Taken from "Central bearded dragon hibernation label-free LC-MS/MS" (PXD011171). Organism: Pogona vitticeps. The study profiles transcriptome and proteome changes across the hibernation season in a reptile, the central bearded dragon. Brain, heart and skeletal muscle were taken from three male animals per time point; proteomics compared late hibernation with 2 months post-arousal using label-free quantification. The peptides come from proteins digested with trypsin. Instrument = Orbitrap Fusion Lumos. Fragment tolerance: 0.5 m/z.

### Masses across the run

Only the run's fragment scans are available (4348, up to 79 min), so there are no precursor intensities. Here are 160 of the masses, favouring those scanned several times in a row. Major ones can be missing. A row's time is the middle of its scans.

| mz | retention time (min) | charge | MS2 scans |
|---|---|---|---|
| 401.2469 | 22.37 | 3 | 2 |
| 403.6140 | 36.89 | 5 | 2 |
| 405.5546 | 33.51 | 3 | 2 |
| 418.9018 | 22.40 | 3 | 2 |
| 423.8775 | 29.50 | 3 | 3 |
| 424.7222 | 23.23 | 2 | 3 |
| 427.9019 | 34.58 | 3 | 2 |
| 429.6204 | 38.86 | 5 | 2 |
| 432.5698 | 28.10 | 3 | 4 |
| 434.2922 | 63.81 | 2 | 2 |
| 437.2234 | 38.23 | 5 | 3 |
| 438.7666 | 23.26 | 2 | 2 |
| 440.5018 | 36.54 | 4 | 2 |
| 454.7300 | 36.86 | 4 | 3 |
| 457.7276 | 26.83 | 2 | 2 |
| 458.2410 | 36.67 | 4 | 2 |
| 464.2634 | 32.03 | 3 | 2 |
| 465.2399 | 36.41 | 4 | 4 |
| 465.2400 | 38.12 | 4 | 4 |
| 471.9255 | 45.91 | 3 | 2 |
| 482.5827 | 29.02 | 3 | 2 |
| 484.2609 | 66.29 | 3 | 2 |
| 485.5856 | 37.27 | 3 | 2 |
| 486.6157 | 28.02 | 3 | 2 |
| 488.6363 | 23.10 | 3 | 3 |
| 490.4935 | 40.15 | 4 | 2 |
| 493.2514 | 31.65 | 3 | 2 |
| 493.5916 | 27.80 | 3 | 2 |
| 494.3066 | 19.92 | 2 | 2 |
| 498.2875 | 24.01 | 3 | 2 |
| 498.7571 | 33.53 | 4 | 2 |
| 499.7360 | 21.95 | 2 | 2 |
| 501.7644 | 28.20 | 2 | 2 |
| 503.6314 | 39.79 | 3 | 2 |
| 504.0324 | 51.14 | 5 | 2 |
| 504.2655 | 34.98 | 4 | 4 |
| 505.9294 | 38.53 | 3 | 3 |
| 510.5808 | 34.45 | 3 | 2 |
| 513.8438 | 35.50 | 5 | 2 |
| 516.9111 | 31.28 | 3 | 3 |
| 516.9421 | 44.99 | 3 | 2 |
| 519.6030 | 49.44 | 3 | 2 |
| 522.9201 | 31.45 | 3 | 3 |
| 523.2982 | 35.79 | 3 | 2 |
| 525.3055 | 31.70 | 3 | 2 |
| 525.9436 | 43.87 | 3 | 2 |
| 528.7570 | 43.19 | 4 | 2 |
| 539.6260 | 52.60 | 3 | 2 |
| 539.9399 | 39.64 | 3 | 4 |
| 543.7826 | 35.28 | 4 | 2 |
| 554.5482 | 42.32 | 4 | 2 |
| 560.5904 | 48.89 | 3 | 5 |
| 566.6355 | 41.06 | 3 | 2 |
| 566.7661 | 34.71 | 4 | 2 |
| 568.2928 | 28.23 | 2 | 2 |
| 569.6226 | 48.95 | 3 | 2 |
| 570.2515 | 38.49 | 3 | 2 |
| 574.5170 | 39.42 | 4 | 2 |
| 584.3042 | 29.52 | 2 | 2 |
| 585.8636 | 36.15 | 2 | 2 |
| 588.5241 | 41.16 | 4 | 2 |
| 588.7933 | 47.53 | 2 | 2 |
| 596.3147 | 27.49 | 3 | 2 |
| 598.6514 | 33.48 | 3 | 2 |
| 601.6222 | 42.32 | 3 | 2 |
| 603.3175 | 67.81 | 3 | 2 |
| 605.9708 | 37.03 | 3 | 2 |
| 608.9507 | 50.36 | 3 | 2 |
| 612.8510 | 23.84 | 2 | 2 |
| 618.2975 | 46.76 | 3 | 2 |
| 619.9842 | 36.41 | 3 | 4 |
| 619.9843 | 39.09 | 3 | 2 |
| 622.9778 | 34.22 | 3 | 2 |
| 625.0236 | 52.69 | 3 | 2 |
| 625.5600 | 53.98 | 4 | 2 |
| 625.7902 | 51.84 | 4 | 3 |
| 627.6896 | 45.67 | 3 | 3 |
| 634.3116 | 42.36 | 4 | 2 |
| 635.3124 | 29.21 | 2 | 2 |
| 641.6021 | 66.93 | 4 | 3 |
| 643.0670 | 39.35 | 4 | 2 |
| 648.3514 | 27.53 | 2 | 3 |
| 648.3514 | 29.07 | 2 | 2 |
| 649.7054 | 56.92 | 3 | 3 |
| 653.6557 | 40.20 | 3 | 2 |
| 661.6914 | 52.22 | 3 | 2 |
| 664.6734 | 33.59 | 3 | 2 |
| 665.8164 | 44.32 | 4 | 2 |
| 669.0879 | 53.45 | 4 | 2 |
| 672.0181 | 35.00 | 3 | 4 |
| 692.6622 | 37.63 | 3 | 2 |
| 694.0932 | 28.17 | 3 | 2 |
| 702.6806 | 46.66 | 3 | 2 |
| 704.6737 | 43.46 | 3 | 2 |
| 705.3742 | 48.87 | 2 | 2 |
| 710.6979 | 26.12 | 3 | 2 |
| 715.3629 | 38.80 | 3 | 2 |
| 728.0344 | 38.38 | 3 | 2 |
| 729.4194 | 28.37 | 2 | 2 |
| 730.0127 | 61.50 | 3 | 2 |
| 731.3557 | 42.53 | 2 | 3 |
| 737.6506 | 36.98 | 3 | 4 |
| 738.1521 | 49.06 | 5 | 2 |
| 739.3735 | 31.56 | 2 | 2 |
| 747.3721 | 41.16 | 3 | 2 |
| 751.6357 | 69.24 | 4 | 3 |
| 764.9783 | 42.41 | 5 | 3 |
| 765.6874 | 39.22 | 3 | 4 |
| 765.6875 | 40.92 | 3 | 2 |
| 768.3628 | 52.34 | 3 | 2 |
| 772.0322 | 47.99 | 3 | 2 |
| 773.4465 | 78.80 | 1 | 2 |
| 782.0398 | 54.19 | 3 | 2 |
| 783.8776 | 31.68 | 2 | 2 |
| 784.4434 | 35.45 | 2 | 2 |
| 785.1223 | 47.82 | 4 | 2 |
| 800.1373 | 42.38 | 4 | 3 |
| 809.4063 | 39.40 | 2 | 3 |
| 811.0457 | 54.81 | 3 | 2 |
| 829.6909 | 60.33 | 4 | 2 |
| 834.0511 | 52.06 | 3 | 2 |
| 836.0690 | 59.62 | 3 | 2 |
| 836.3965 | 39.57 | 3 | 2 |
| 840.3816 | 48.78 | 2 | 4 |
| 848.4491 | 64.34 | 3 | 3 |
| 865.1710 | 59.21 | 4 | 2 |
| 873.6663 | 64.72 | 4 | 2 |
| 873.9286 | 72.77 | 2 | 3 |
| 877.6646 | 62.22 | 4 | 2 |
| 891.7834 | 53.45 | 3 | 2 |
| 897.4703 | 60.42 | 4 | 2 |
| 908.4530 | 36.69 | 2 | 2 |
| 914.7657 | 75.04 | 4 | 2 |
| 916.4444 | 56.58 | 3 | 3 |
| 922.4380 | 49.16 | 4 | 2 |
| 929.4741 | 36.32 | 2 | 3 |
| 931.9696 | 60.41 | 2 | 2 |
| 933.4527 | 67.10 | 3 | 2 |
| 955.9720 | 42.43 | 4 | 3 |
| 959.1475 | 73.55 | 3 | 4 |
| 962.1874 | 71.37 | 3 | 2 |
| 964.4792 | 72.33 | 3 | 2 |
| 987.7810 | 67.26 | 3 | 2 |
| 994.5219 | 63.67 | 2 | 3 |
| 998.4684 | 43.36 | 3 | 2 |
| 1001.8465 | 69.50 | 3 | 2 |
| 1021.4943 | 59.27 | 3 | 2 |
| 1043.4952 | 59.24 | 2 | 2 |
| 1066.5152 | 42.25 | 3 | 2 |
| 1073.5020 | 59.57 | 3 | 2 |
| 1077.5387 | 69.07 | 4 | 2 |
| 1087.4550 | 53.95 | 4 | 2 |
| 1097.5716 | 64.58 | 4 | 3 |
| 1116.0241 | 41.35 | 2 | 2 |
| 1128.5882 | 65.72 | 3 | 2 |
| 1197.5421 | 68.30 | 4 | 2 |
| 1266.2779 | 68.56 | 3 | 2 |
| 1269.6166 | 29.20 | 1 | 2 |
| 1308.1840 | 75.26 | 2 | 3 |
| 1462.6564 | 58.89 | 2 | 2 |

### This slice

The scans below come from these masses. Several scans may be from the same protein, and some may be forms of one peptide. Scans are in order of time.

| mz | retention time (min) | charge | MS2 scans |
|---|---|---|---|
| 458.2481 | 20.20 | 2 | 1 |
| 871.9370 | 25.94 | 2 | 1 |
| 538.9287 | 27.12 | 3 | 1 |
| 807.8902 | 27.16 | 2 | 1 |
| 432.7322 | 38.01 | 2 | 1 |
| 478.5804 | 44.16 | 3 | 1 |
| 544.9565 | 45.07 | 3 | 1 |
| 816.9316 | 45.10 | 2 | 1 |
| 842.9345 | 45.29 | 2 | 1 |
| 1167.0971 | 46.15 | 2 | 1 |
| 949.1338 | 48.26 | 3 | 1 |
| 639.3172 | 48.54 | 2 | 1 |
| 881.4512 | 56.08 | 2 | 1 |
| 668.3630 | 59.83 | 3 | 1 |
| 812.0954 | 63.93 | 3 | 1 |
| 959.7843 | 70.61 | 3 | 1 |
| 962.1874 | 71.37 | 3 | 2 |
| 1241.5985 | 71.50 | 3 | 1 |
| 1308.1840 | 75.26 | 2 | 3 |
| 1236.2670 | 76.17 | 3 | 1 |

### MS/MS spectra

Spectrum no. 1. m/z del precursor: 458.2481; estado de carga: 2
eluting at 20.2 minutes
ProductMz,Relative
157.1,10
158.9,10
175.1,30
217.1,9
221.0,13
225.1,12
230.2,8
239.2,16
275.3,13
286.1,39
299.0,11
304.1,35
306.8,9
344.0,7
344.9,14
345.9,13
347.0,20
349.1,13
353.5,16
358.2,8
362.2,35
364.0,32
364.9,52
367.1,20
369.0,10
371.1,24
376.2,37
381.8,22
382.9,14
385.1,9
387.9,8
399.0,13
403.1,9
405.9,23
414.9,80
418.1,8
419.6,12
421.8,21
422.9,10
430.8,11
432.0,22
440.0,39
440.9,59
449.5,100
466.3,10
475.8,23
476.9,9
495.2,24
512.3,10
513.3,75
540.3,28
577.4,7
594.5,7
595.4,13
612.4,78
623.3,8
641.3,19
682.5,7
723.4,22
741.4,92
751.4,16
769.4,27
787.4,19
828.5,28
Call: SSEVHTKK
Probability: 99%
Assignments: 157.1 is b2-H2O, 175.1 is b2, 275.3 is y2, 286.1 is b3-H2O, 304.1 is b3, 306.8 is y5^2+, 376.2 is y3, 414.9 is y7^2+, 449.5 is prec-H2O^2+, 513.3 is y4, 540.3 is b5, 594.5 is y5-H2O, 595.4 is y5-NH3, 612.4 is y5, 623.3 is b6-H2O, 641.3 is b6, 723.4 is y6-H2O, 741.4 is y6, 751.4 is b7-H2O, 769.4 is b7, 828.5 is y7

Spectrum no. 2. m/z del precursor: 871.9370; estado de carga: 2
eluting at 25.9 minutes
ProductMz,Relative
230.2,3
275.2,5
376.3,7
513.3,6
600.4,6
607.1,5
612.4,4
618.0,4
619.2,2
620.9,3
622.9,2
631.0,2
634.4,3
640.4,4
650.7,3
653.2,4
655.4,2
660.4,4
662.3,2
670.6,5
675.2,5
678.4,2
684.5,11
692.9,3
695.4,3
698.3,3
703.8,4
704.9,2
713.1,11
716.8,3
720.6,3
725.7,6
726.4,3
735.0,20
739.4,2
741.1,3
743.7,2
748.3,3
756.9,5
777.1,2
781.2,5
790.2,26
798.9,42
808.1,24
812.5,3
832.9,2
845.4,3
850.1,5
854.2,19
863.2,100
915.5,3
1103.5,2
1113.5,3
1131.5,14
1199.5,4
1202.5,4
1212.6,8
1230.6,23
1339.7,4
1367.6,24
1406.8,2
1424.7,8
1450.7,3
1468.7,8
Compared with scan 1, the neutral mass is about 827.38 Da heavier. Recurring here: that scan's y2, y3, y4 and y5. Shifted by that mass: that scan's b3 to 1131.5 (b10 here), b5 to 1367.6 (b12 here), b6 to 1468.7 (b13 here).
Call: ETSPEQRSSEVHTKK
Probability: 99%
Assignments: 275.2 is y2, 376.3 is y3, 513.3 is y4, 600.4 is y10^2+, 612.4 is y5, 655.4 is b6-NH3, 684.5 is b12^2+, 713.1 is y12^2+, 735.0 is b13^2+, 756.9 is y13^2+, 798.9 is b14^2+, 863.2 is prec-H2O^2+, 1103.5 is a10, 1113.5 is b10-H2O, 1131.5 is b10, 1212.6 is b11-H2O, 1230.6 is b11, 1339.7 is a12, 1367.6 is b12, 1450.7 is b13-H2O, 1468.7 is b13

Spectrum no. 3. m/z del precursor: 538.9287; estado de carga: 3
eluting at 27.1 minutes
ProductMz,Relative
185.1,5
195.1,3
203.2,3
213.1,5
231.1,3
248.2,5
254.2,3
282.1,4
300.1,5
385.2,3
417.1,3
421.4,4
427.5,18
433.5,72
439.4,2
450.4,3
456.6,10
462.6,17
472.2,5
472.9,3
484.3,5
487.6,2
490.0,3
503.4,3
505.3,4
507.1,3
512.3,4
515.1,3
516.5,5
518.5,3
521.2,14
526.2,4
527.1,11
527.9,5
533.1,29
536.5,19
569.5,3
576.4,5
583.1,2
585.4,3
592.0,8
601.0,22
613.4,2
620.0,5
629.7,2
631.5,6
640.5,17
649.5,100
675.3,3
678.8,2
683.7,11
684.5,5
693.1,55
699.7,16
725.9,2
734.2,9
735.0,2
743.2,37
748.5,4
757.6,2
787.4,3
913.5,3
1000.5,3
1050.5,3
Against scan 2, this peptide measures about 128.10 Da lighter. Shifted by that mass, divided by the ion's charge: scan 2's y3 to 248.2 (y2 here), y4 to 385.2 (y3 here), y5 to 484.3 (y4 here), y10^2+ to 536.5 (y9^2+ here), y12^2+ to 649.5 (y11^2+ here).
Call: ETSPEQRSSEVHTK
Probability: 99%
Assignments: 203.2 is a2, 213.1 is b2-H2O, 248.2 is y2, 385.2 is y3, 427.5 is y11-H2O^3+, 433.5 is y11^3+, 462.6 is y12^3+, 484.3 is y4, 526.2 is b5-H2O, 533.1 is prec-H2O^3+, 536.5 is y9^2+, 592.0 is y10-H2O^2+, 601.0 is y10^2+, 613.4 is y5, 640.5 is y11-H2O^2+, 649.5 is y11^2+, 693.1 is y12^2+, 743.2 is y13^2+, 787.4 is y7

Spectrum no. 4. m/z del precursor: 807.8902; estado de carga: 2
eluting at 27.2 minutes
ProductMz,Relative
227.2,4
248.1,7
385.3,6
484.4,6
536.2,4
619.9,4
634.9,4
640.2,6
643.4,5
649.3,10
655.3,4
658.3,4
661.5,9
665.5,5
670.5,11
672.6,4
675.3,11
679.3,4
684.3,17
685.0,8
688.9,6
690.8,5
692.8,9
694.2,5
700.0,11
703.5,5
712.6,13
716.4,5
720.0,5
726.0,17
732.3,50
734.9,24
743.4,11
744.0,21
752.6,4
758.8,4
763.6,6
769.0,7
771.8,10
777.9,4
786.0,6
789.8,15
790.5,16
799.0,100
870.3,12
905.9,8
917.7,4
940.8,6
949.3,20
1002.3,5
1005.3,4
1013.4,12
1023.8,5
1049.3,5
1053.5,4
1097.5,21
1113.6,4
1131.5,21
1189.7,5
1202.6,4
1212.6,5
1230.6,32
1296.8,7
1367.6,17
The same neutral mass as scan 3, at another charge and at about the same time. Recurring here: that scan's y2, y3, y4, y11^2+, y12^2+ and y13^2+.
Call: ETSPEQRSSEVHTK
Probability: 99%
Assignments: 248.1 is y2, 385.3 is y3, 484.4 is y4, 649.3 is y11^2+, 655.3 is b6-NH3, 692.8 is y12^2+, 743.4 is y13^2+, 799.0 is prec-H2O^2+, 1002.3 is b9, 1053.5 is y9-H2O, 1113.6 is b10-H2O, 1131.5 is b10, 1202.6 is a11, 1212.6 is b11-H2O, 1230.6 is b11, 1367.6 is b12

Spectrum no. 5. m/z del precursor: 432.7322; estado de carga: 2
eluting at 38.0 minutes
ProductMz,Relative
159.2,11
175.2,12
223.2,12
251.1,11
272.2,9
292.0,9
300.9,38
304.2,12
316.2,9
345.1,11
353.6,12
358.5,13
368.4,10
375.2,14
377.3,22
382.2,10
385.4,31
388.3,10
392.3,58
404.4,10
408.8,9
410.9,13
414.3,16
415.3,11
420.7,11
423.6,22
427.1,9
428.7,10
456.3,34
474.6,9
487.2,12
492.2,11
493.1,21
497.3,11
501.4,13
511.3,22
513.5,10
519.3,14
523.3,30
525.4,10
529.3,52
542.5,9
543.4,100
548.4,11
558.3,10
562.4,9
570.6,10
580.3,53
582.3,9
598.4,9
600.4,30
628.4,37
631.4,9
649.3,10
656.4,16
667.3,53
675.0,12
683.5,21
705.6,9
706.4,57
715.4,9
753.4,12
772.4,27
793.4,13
Call: ASYSAPLR
Probability: 99%
Assignments: 159.2 is b2, 175.2 is y1, 272.2 is y5^2+, 304.2 is b3-H2O, 385.4 is y3, 456.3 is y4, 543.4 is y5, 706.4 is y6, 793.4 is y7

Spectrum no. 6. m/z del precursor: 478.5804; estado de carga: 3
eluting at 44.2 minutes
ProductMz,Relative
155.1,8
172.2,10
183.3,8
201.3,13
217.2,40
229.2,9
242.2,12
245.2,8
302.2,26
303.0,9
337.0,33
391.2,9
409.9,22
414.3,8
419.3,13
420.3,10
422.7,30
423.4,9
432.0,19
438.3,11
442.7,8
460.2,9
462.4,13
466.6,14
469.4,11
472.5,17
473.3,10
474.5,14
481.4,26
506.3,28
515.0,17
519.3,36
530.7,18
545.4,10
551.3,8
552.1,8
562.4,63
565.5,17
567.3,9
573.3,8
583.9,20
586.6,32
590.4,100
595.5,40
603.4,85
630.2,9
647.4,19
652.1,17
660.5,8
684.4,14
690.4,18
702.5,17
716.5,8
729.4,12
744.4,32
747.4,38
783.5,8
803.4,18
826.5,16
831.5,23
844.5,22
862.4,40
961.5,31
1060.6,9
Call: RTFGGAPGSPSFPR
Probability: 99%
Assignments: 302.2 is y5^2+, 419.3 is y3, 422.7 is y8^2+, 462.4 is b4, 506.3 is y4, 519.3 is b5, 562.4 is a6, 590.4 is b6, 603.4 is y5, 690.4 is y6, 744.4 is b8, 747.4 is y7, 831.5 is b9, 844.5 is y8

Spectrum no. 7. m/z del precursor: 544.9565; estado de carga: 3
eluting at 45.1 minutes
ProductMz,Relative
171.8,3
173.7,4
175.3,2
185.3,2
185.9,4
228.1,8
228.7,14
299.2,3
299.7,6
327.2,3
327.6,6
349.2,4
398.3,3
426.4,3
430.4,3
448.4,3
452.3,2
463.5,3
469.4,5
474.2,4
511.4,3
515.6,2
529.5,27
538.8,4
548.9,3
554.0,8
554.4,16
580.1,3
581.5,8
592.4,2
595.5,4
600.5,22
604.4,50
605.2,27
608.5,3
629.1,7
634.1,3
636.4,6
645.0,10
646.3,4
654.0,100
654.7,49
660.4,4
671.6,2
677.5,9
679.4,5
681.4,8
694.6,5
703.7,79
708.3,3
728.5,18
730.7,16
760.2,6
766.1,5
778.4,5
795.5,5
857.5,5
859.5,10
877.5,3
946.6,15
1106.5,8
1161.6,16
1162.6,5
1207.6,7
Call: GGLVVTC(+57.02)SMKAPASVR
Probability: 99%
Assignments: 228.1 is b3, 299.2 is a4, 327.2 is b4, 398.3 is a5, 426.4 is b5, 511.4 is y5-H2O, 529.5 is y5, 554.0 is y10^2+, 600.5 is y6, 604.4 is y11^2+, 645.0 is y12-H2O^2+, 654.0 is y12^2+, 703.7 is y13^2+, 728.5 is y7, 859.5 is y8, 946.6 is y9, 1106.5 is y10, 1207.6 is y11

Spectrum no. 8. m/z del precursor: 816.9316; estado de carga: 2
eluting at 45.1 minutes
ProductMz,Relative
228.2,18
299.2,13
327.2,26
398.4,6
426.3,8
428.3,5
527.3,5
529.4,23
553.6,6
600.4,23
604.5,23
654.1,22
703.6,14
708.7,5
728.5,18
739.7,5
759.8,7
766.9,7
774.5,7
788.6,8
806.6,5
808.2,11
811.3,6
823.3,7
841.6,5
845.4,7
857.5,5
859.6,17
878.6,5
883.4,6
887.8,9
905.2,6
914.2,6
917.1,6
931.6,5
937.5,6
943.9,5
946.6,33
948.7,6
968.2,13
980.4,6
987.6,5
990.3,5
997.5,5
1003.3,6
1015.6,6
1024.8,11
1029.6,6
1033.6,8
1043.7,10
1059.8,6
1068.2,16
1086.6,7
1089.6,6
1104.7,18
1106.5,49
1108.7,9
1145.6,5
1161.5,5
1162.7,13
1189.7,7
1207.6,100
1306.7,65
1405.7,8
Same neutral mass as scan 7, at another charge and at about the same time. Shared peaks include scan 7's y7, y8, y9, y10, y11, y11^2+, y12^2+ and y13^2+.
Call: GGLVVTC(+57.02)SMKAPASVR
Probability: 99%
Assignments: 228.2 is b3, 299.2 is a4, 327.2 is b4, 398.4 is a5, 426.3 is b5, 527.3 is b6, 529.4 is y5, 600.4 is y6, 604.5 is y11^2+, 654.1 is y12^2+, 703.6 is y13^2+, 728.5 is y7, 774.5 is b8, 788.6 is y15^2+, 808.2 is prec-H2O^2+, 841.6 is y8-H2O, 859.6 is y8, 946.6 is y9, 1015.6 is b10-H2O, 1033.6 is b10, 1086.6 is b11-H2O, 1089.6 is y10-NH3, 1104.7 is b11, 1106.5 is y10, 1189.7 is y11-H2O, 1207.6 is y11, 1306.7 is y12, 1405.7 is y13

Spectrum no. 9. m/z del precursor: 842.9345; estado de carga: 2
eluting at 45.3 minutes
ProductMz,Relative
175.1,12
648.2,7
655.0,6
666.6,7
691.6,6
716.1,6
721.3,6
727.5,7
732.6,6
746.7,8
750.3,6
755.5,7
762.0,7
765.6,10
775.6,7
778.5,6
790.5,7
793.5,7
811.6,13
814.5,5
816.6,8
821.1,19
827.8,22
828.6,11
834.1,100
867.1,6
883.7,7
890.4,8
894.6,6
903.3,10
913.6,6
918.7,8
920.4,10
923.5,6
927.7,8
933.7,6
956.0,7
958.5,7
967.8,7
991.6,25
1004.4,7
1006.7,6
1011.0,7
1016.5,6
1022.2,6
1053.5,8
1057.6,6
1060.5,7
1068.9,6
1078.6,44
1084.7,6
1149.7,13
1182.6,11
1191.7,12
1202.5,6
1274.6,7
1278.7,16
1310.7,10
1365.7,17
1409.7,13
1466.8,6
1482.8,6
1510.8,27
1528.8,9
Call: GSSASSISSRVYQVTR
Probability: 99%
Assignments: 175.1 is y1, 727.5 is y13^2+, 762.0 is y14-H2O^2+, 765.6 is y6, 814.5 is y15^2+, 834.1 is prec-H2O^2+, 920.4 is b10, 991.6 is y8-NH3 or a11, 1078.6 is y9-NH3, 1182.6 is b12, 1191.7 is y10-NH3, 1278.7 is y11-NH3, 1310.7 is b13, 1365.7 is y12-NH3, 1409.7 is b14, 1482.8 is a15, 1510.8 is b15

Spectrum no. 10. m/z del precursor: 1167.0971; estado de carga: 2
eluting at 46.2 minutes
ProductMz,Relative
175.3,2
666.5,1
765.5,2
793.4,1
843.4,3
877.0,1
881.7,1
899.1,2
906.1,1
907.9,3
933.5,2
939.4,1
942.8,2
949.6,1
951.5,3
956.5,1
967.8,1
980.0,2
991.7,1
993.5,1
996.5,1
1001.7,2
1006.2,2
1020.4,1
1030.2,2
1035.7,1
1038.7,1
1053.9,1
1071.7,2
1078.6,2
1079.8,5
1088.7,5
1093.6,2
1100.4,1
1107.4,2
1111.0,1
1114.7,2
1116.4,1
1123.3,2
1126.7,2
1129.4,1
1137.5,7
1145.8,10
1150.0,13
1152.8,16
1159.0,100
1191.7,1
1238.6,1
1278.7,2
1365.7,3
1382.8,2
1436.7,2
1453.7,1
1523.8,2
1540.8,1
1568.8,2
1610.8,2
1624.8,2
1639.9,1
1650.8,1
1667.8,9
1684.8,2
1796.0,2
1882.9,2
Call: ASFGASKGSSASSISSRVYQVTR
Probability: 90%
Assignments: 175.3 is y1, 951.5 is b11, 1159.0 is prec-NH3^2+, 1278.7 is y11-NH3, 1365.7 is y12-NH3, 1436.7 is y13-NH3, 1523.8 is y14-NH3, 1610.8 is y15-NH3, 1667.8 is b18

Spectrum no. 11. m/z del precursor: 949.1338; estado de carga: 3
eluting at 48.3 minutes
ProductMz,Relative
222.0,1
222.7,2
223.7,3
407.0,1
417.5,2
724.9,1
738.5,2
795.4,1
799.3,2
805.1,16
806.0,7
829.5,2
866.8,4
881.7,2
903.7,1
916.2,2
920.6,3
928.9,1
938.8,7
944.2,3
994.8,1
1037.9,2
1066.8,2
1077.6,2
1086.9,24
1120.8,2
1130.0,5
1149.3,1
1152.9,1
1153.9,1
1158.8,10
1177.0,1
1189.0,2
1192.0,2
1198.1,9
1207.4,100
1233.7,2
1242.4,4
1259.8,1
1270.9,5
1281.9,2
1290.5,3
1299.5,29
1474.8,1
Call: TFGGAPGSPSFPRASFGASKGSSASSISSR
Probability: 90%
Assignments: 805.1 is y25^3+, 866.8 is y28^3+, 1130.0 is y23^2+, 1198.1 is y25-NH3^2+ or y25-H2O^2+, 1207.4 is y13-NH3, 1270.9 is y27^2+, 1299.5 is y28^2+

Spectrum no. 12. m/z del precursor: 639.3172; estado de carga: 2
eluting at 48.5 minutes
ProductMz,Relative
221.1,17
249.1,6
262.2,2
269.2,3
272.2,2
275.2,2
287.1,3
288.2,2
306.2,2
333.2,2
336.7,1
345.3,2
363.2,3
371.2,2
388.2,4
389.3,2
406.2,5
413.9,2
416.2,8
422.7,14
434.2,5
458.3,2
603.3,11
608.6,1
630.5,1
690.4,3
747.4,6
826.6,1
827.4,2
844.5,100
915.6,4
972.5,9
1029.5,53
Against scan 6, this peptide measures about 156.10 Da lighter. The peaks in common include that scan's y5, y6, y7, y8 and y8^2+. Shifted by that mass: that scan's b4 to 306.2 (b3 here), b5 to 363.2 (b4 here), b6 to 434.2 (b5 here).
Call: TFGGAPGSPSFPR
Probability: 99%
Assignments: 221.1 is a2, 249.1 is b2, 272.2 is y2, 306.2 is b3, 345.3 is b4-H2O, 363.2 is b4, 406.2 is a5, 416.2 is b5-H2O, 422.7 is y8^2+, 434.2 is b5, 603.3 is y5, 690.4 is y6, 747.4 is y7, 827.4 is y8-NH3, 844.5 is y8, 915.6 is y9, 972.5 is y10, 1029.5 is y11

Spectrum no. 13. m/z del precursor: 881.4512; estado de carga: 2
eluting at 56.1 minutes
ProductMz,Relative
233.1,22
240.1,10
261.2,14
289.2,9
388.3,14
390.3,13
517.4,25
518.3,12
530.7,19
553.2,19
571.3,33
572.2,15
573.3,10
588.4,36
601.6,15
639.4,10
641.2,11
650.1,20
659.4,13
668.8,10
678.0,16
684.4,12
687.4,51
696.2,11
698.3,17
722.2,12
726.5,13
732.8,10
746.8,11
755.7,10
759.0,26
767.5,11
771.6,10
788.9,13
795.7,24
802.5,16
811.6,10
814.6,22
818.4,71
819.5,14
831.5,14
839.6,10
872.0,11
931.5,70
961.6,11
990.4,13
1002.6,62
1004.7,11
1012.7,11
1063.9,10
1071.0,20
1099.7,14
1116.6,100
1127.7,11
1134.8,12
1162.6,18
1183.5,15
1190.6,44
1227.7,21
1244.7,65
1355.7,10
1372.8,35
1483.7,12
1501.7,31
Call: FLEQQNALMVAEVNR
Probability: 99%
Assignments: 233.1 is a2, 261.2 is b2, 289.2 is y2, 388.3 is y3, 390.3 is b3, 517.4 is y4, 518.3 is b4, 588.4 is y5, 687.4 is y6, 818.4 is y7, 819.5 is y7 iso1, 831.5 is b7, 931.5 is y8, 1002.6 is y9, 1116.6 is y10, 1227.7 is b11-H2O or y11-NH3, 1244.7 is y11, 1355.7 is y12-NH3, 1372.8 is y12, 1501.7 is y13

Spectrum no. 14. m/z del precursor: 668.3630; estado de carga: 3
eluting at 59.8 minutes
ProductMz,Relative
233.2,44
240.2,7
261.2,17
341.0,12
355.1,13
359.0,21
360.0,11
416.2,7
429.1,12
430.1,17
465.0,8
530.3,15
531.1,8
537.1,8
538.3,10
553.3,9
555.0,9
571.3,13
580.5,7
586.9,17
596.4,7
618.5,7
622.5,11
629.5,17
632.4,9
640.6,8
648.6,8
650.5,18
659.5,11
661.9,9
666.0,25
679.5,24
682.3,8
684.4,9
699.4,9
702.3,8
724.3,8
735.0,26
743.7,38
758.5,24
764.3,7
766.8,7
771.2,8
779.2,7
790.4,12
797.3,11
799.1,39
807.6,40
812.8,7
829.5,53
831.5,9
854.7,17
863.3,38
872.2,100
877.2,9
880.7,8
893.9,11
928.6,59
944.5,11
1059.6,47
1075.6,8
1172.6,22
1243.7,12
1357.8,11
Against scan 13, the neutral mass is about 241.18 Da heavier. Recurring here: scan 13's b2 and b7. Shifted by that mass: that scan's y2 to 530.3 (y4 here), y3 to 629.5 (y5 here), y4 to 758.5 (y6 here), y5 to 829.5 (y7 here), y7 to 1059.6 (y9 here).
Call: FLEQQNALMVAEVNRLK
Probability: 99%
Assignments: 233.2 is a2, 261.2 is b2, 465.0 is y8^2+, 530.3 is y4, 538.3 is b9^2+, 586.9 is y10^2+, 622.5 is y11^2+, 629.5 is y5, 679.5 is y12^2+, 743.7 is y13^2+, 758.5 is y6, 807.6 is y14^2+, 829.5 is y7, 831.5 is b7, 872.2 is y15^2+, 928.6 is y16^2+ or y8, 944.5 is b8, 1059.6 is y9, 1075.6 is b9, 1172.6 is y10, 1243.7 is y11, 1357.8 is y12

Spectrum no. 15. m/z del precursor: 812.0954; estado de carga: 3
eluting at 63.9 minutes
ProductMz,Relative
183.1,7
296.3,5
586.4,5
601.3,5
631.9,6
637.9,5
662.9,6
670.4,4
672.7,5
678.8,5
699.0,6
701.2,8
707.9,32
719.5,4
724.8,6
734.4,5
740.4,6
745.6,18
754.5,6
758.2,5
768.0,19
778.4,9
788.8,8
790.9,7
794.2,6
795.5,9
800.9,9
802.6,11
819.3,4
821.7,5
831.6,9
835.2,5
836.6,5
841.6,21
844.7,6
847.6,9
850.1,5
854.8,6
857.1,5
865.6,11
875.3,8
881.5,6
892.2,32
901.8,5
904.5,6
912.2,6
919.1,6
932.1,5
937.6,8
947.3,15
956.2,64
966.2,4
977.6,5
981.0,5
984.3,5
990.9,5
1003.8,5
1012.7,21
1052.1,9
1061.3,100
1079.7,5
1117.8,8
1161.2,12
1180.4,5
Call: ISLPIQTFSAINFRETSPEQR
Probability: 99%
Assignments: 183.1 is b2-H2O, 586.4 is b11^2+, 707.9 is y18^3+ or b13-H2O^2+, 745.6 is y19^3+, 768.0 is y13^2+, 841.6 is y14^2+, 892.2 is y15^2+, 947.3 is y16-H2O^2+, 956.2 is y16^2+, 1012.7 is y17^2+, 1052.1 is y18-H2O^2+, 1061.3 is y18^2+, 1117.8 is y19^2+, 1161.2 is y20^2+

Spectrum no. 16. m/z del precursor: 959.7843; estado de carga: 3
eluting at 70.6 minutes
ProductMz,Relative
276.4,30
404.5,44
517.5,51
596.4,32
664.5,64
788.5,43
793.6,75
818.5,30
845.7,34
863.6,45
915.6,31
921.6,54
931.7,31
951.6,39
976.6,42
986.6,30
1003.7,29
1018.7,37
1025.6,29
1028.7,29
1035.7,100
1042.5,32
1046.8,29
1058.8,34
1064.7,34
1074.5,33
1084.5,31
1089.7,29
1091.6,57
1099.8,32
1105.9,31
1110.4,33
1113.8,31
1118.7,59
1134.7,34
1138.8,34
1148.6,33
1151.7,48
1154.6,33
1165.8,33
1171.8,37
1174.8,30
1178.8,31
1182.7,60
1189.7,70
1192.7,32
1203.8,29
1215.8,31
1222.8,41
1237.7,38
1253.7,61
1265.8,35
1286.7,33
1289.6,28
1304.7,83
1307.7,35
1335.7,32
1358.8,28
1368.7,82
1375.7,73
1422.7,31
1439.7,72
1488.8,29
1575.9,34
Call: SAYQGAGDLLDFSLADAM(+15.99)NQEFLQTR
Probability: 99%
Assignments: 276.4 is y2, 404.5 is y3, 517.5 is y4, 664.5 is y5, 793.6 is y6, 863.6 is b9, 921.6 is y7, 951.6 is y16^2+, 976.6 is b10, 1035.7 is y8, 1064.7 is y18^2+, 1091.6 is b11, 1182.7 is y9, 1237.7 is b23^2+, 1253.7 is y10, 1368.7 is y11, 1439.7 is y12

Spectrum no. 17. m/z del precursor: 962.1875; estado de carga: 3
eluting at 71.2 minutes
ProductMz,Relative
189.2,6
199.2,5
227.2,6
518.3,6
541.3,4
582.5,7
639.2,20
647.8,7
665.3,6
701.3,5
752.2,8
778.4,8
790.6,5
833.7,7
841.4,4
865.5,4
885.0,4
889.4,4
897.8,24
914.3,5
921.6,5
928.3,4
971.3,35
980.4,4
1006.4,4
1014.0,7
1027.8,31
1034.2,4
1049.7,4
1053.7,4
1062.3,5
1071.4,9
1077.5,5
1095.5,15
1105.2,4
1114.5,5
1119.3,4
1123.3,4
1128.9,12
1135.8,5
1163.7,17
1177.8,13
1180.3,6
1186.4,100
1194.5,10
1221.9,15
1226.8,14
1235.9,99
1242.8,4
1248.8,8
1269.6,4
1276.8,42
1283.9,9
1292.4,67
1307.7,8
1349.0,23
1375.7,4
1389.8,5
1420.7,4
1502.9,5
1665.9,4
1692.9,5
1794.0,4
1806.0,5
Call: IRKGPAPSNLEIPEYQFISDDVILLG
Probability: 99%
Assignments: 189.2 is y2, 582.5 is b11^2+, 639.2 is b12^2+, 752.2 is b14^2+, 833.7 is b15^2+, 897.8 is b16^2+, 921.6 is b9, 971.3 is b17^2+, 1027.8 is b18^2+, 1071.4 is b19^2+, 1128.9 is b20^2+, 1163.7 is b11, 1186.4 is b21^2+, 1226.8 is b22-H2O^2+, 1235.9 is b22^2+, 1248.8 is a12, 1276.8 is b12, 1292.4 is b23^2+, 1349.0 is b24^2+, 1502.9 is b14, 1665.9 is b15, 1794.0 is b16

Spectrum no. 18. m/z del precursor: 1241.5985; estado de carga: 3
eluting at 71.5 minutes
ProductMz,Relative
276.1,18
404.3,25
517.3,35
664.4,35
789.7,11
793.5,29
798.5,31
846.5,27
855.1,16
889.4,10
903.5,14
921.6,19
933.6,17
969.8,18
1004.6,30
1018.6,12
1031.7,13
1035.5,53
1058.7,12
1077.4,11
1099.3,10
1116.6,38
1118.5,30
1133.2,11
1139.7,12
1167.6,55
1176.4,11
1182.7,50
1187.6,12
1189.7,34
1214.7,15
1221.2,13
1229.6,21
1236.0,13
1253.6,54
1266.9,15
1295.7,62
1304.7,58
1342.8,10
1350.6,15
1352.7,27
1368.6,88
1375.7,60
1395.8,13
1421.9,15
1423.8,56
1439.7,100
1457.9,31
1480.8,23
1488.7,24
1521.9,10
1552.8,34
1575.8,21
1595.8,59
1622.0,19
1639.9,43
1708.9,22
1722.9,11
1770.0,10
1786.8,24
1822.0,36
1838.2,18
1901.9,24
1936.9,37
Relative to scan 16, the neutral mass is about 845.44 Da heavier. Shared peaks include scan 16's y5, y6, y7, y8, y9, y10, y11 and y12. Moved by the same mass: that scan's b9 to 1708.9 (b17 here), b10 to 1822.0 (b18 here), b11 to 1936.9 (b19 here).
Call: ASYSAPLRSAYQGAGDLLDFSLADAM(+15.99)NQEFLQTR
Probability: 99%
Assignments: 276.1 is y2, 404.3 is y3, 517.3 is y4, 664.4 is y5, 793.5 is y6, 798.5 is b16^2+, 846.5 is b8, 855.1 is b17^2+, 903.5 is y7-H2O, 921.6 is y7, 933.6 is b9, 1004.6 is b10, 1018.6 is y8-NH3, 1035.5 is y8, 1139.7 is a11, 1167.6 is b11, 1182.7 is y9, 1214.7 is y22^2+, 1253.6 is y10, 1295.7 is b12, 1350.6 is y11-H2O, 1352.7 is b13, 1368.6 is y11, 1395.8 is y25^2+, 1423.8 is b14, 1439.7 is y12, 1480.8 is b15, 1552.8 is y13, 1595.8 is b16, 1639.9 is y14, 1708.9 is b17, 1786.8 is y15, 1822.0 is b18, 1901.9 is y16, 1936.9 is b19

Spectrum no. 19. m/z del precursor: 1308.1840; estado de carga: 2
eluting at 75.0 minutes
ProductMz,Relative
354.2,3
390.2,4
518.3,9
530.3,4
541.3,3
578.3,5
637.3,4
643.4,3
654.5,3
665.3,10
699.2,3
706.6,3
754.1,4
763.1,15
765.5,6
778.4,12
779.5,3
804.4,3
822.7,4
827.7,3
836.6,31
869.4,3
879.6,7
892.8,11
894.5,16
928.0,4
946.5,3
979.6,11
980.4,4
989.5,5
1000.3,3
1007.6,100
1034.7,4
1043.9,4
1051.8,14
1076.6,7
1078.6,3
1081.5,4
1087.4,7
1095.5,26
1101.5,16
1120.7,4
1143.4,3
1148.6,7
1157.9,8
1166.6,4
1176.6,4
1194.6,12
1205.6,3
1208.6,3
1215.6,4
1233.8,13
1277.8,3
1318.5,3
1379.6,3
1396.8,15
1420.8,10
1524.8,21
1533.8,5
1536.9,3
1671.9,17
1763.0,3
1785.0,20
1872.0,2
Relative to scan 17, the neutral mass is about 269.19 Da lighter. Shifted by that mass: scan 17's b11 to 894.5 (b9 here), b12 to 1007.6 (b10 here), b14 to 1233.8 (b12 here), b15 to 1396.8 (b13 here), b16 to 1524.8 (b14 here).
Call: KGPAPSNLEIPEYQFISDDVILLG
Probability: 99%
Assignments: 354.2 is b4, 763.1 is b14^2+, 765.5 is b8, 836.6 is b15^2+, 894.5 is b9, 979.6 is a10, 989.5 is b10-H2O, 1007.6 is b10, 1051.8 is b19^2+, 1076.6 is a11, 1157.9 is b21^2+, 1215.6 is b12-H2O, 1233.8 is b12, 1396.8 is b13, 1524.8 is b14, 1671.9 is b15, 1785.0 is b16, 1872.0 is b17

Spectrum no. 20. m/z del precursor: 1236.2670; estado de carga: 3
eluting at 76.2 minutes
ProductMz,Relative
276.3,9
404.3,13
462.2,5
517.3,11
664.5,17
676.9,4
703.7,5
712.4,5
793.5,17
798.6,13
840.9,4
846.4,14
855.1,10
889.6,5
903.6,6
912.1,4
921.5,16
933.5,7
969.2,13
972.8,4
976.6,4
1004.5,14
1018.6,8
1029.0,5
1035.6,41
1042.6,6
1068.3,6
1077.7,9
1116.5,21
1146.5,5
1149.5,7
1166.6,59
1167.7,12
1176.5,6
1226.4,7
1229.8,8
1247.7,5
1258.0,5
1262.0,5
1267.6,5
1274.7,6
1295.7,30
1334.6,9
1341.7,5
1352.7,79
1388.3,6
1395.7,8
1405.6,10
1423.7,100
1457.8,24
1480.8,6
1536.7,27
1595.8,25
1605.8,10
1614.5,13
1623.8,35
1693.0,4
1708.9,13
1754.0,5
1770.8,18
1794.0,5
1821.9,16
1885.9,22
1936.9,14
Compared with scan 18, this peptide measures about 15.99 Da lighter. Shared peaks include scan 18's b19, y2, y3, y4, y5, y6, y7 and y8. Shifted by that mass: scan 18's y9 to 1166.6, y12 to 1423.7, y13 to 1536.7, y14 to 1623.8, y15 to 1770.8.
Call: ASYSAPLRSAYQGAGDLLDFSLADAMNQEFLQTR
Probability: 99%
Assignments: 276.3 is y2, 404.3 is y3, 462.2 is b5-H2O, 517.3 is y4, 664.5 is y5, 793.5 is y6, 798.6 is b16^2+, 846.4 is b8, 855.1 is b17^2+, 903.6 is y7-H2O, 921.5 is y7, 933.5 is b9, 969.2 is b19^2+, 976.6 is a10, 1004.5 is b10, 1018.6 is y8-NH3, 1035.6 is y8, 1042.6 is b20^2+, 1166.6 is y9, 1267.6 is a12, 1295.7 is b12, 1334.6 is b13-H2O or y11-H2O, 1352.7 is y11 or b13, 1395.7 is a14, 1405.6 is y12-H2O or b14-H2O, 1423.7 is y12, 1457.8 is b28^2+, 1480.8 is b15, 1536.7 is y13, 1595.8 is b16 or b30^2+, 1605.8 is y14-H2O, 1614.5 is y29^2+, 1623.8 is y14, 1708.9 is b17, 1770.8 is y15, 1821.9 is b18, 1885.9 is y16, 1936.9 is b19

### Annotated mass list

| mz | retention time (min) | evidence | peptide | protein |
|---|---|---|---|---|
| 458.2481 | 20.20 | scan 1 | SSEVHTKK | DES |
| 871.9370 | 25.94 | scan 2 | ETSPEQRSSEVHTKK | DES |
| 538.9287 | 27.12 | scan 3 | ETSPEQRSSEVHTK | DES |
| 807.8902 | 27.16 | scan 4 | ETSPEQRSSEVHTK | DES |
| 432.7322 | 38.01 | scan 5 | ASYSAPLR | DES |
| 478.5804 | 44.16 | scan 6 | RTFGGAPGSPSFPR | DES |
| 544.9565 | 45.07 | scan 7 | GGLVVTC(+57.02)SMKAPASVR | UQCRFS1 |
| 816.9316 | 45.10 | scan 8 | GGLVVTC(+57.02)SMKAPASVR | UQCRFS1 |
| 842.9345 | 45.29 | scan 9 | GSSASSISSRVYQVTR | DES |
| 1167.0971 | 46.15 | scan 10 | ASFGASKGSSASSISSRVYQVTR | DES |
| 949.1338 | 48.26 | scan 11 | TFGGAPGSPSFPRASFGASKGSSASSISSR | DES |
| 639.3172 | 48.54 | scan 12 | TFGGAPGSPSFPR | DES |
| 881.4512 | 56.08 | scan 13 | FLEQQNALMVAEVNR | DES |
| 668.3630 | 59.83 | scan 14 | FLEQQNALMVAEVNRLK | DES |
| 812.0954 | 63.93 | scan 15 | ISLPIQTFSAINFRETSPEQR | DES |
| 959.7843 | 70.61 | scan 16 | SAYQGAGDLLDFSLADAM(+15.99)NQEFLQTR | DES |
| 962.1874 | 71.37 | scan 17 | IRKGPAPSNLEIPEYQFISDDVILLG | UQCRFS1 |
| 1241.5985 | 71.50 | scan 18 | ASYSAPLRSAYQGAGDLLDFSLADAM(+15.99)NQEFLQTR | DES |
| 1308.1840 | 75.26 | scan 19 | KGPAPSNLEIPEYQFISDDVILLG | UQCRFS1 |
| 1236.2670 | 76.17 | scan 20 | ASYSAPLRSAYQGAGDLLDFSLADAMNQEFLQTR | DES |

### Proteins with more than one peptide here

- Scans 1, 2, 3, 4, 5, 6, 9, 10, 11, 12, 13, 14, 15, 16, 18 and 20: 14 peptides of Desmin (DES, A0A6J0THG0). These scans cover residues 16-52, 64-97, 120-136 and 408-436 of its 462 residues.
- Scans 7, 8, 17 and 19: 3 peptides of Cytochrome b-c1 complex subunit Rieske, mitochondrial (UQCRFS1, A0A6J0V2W8). These scans cover residues 54-69 and 241-266 of its 266 residues.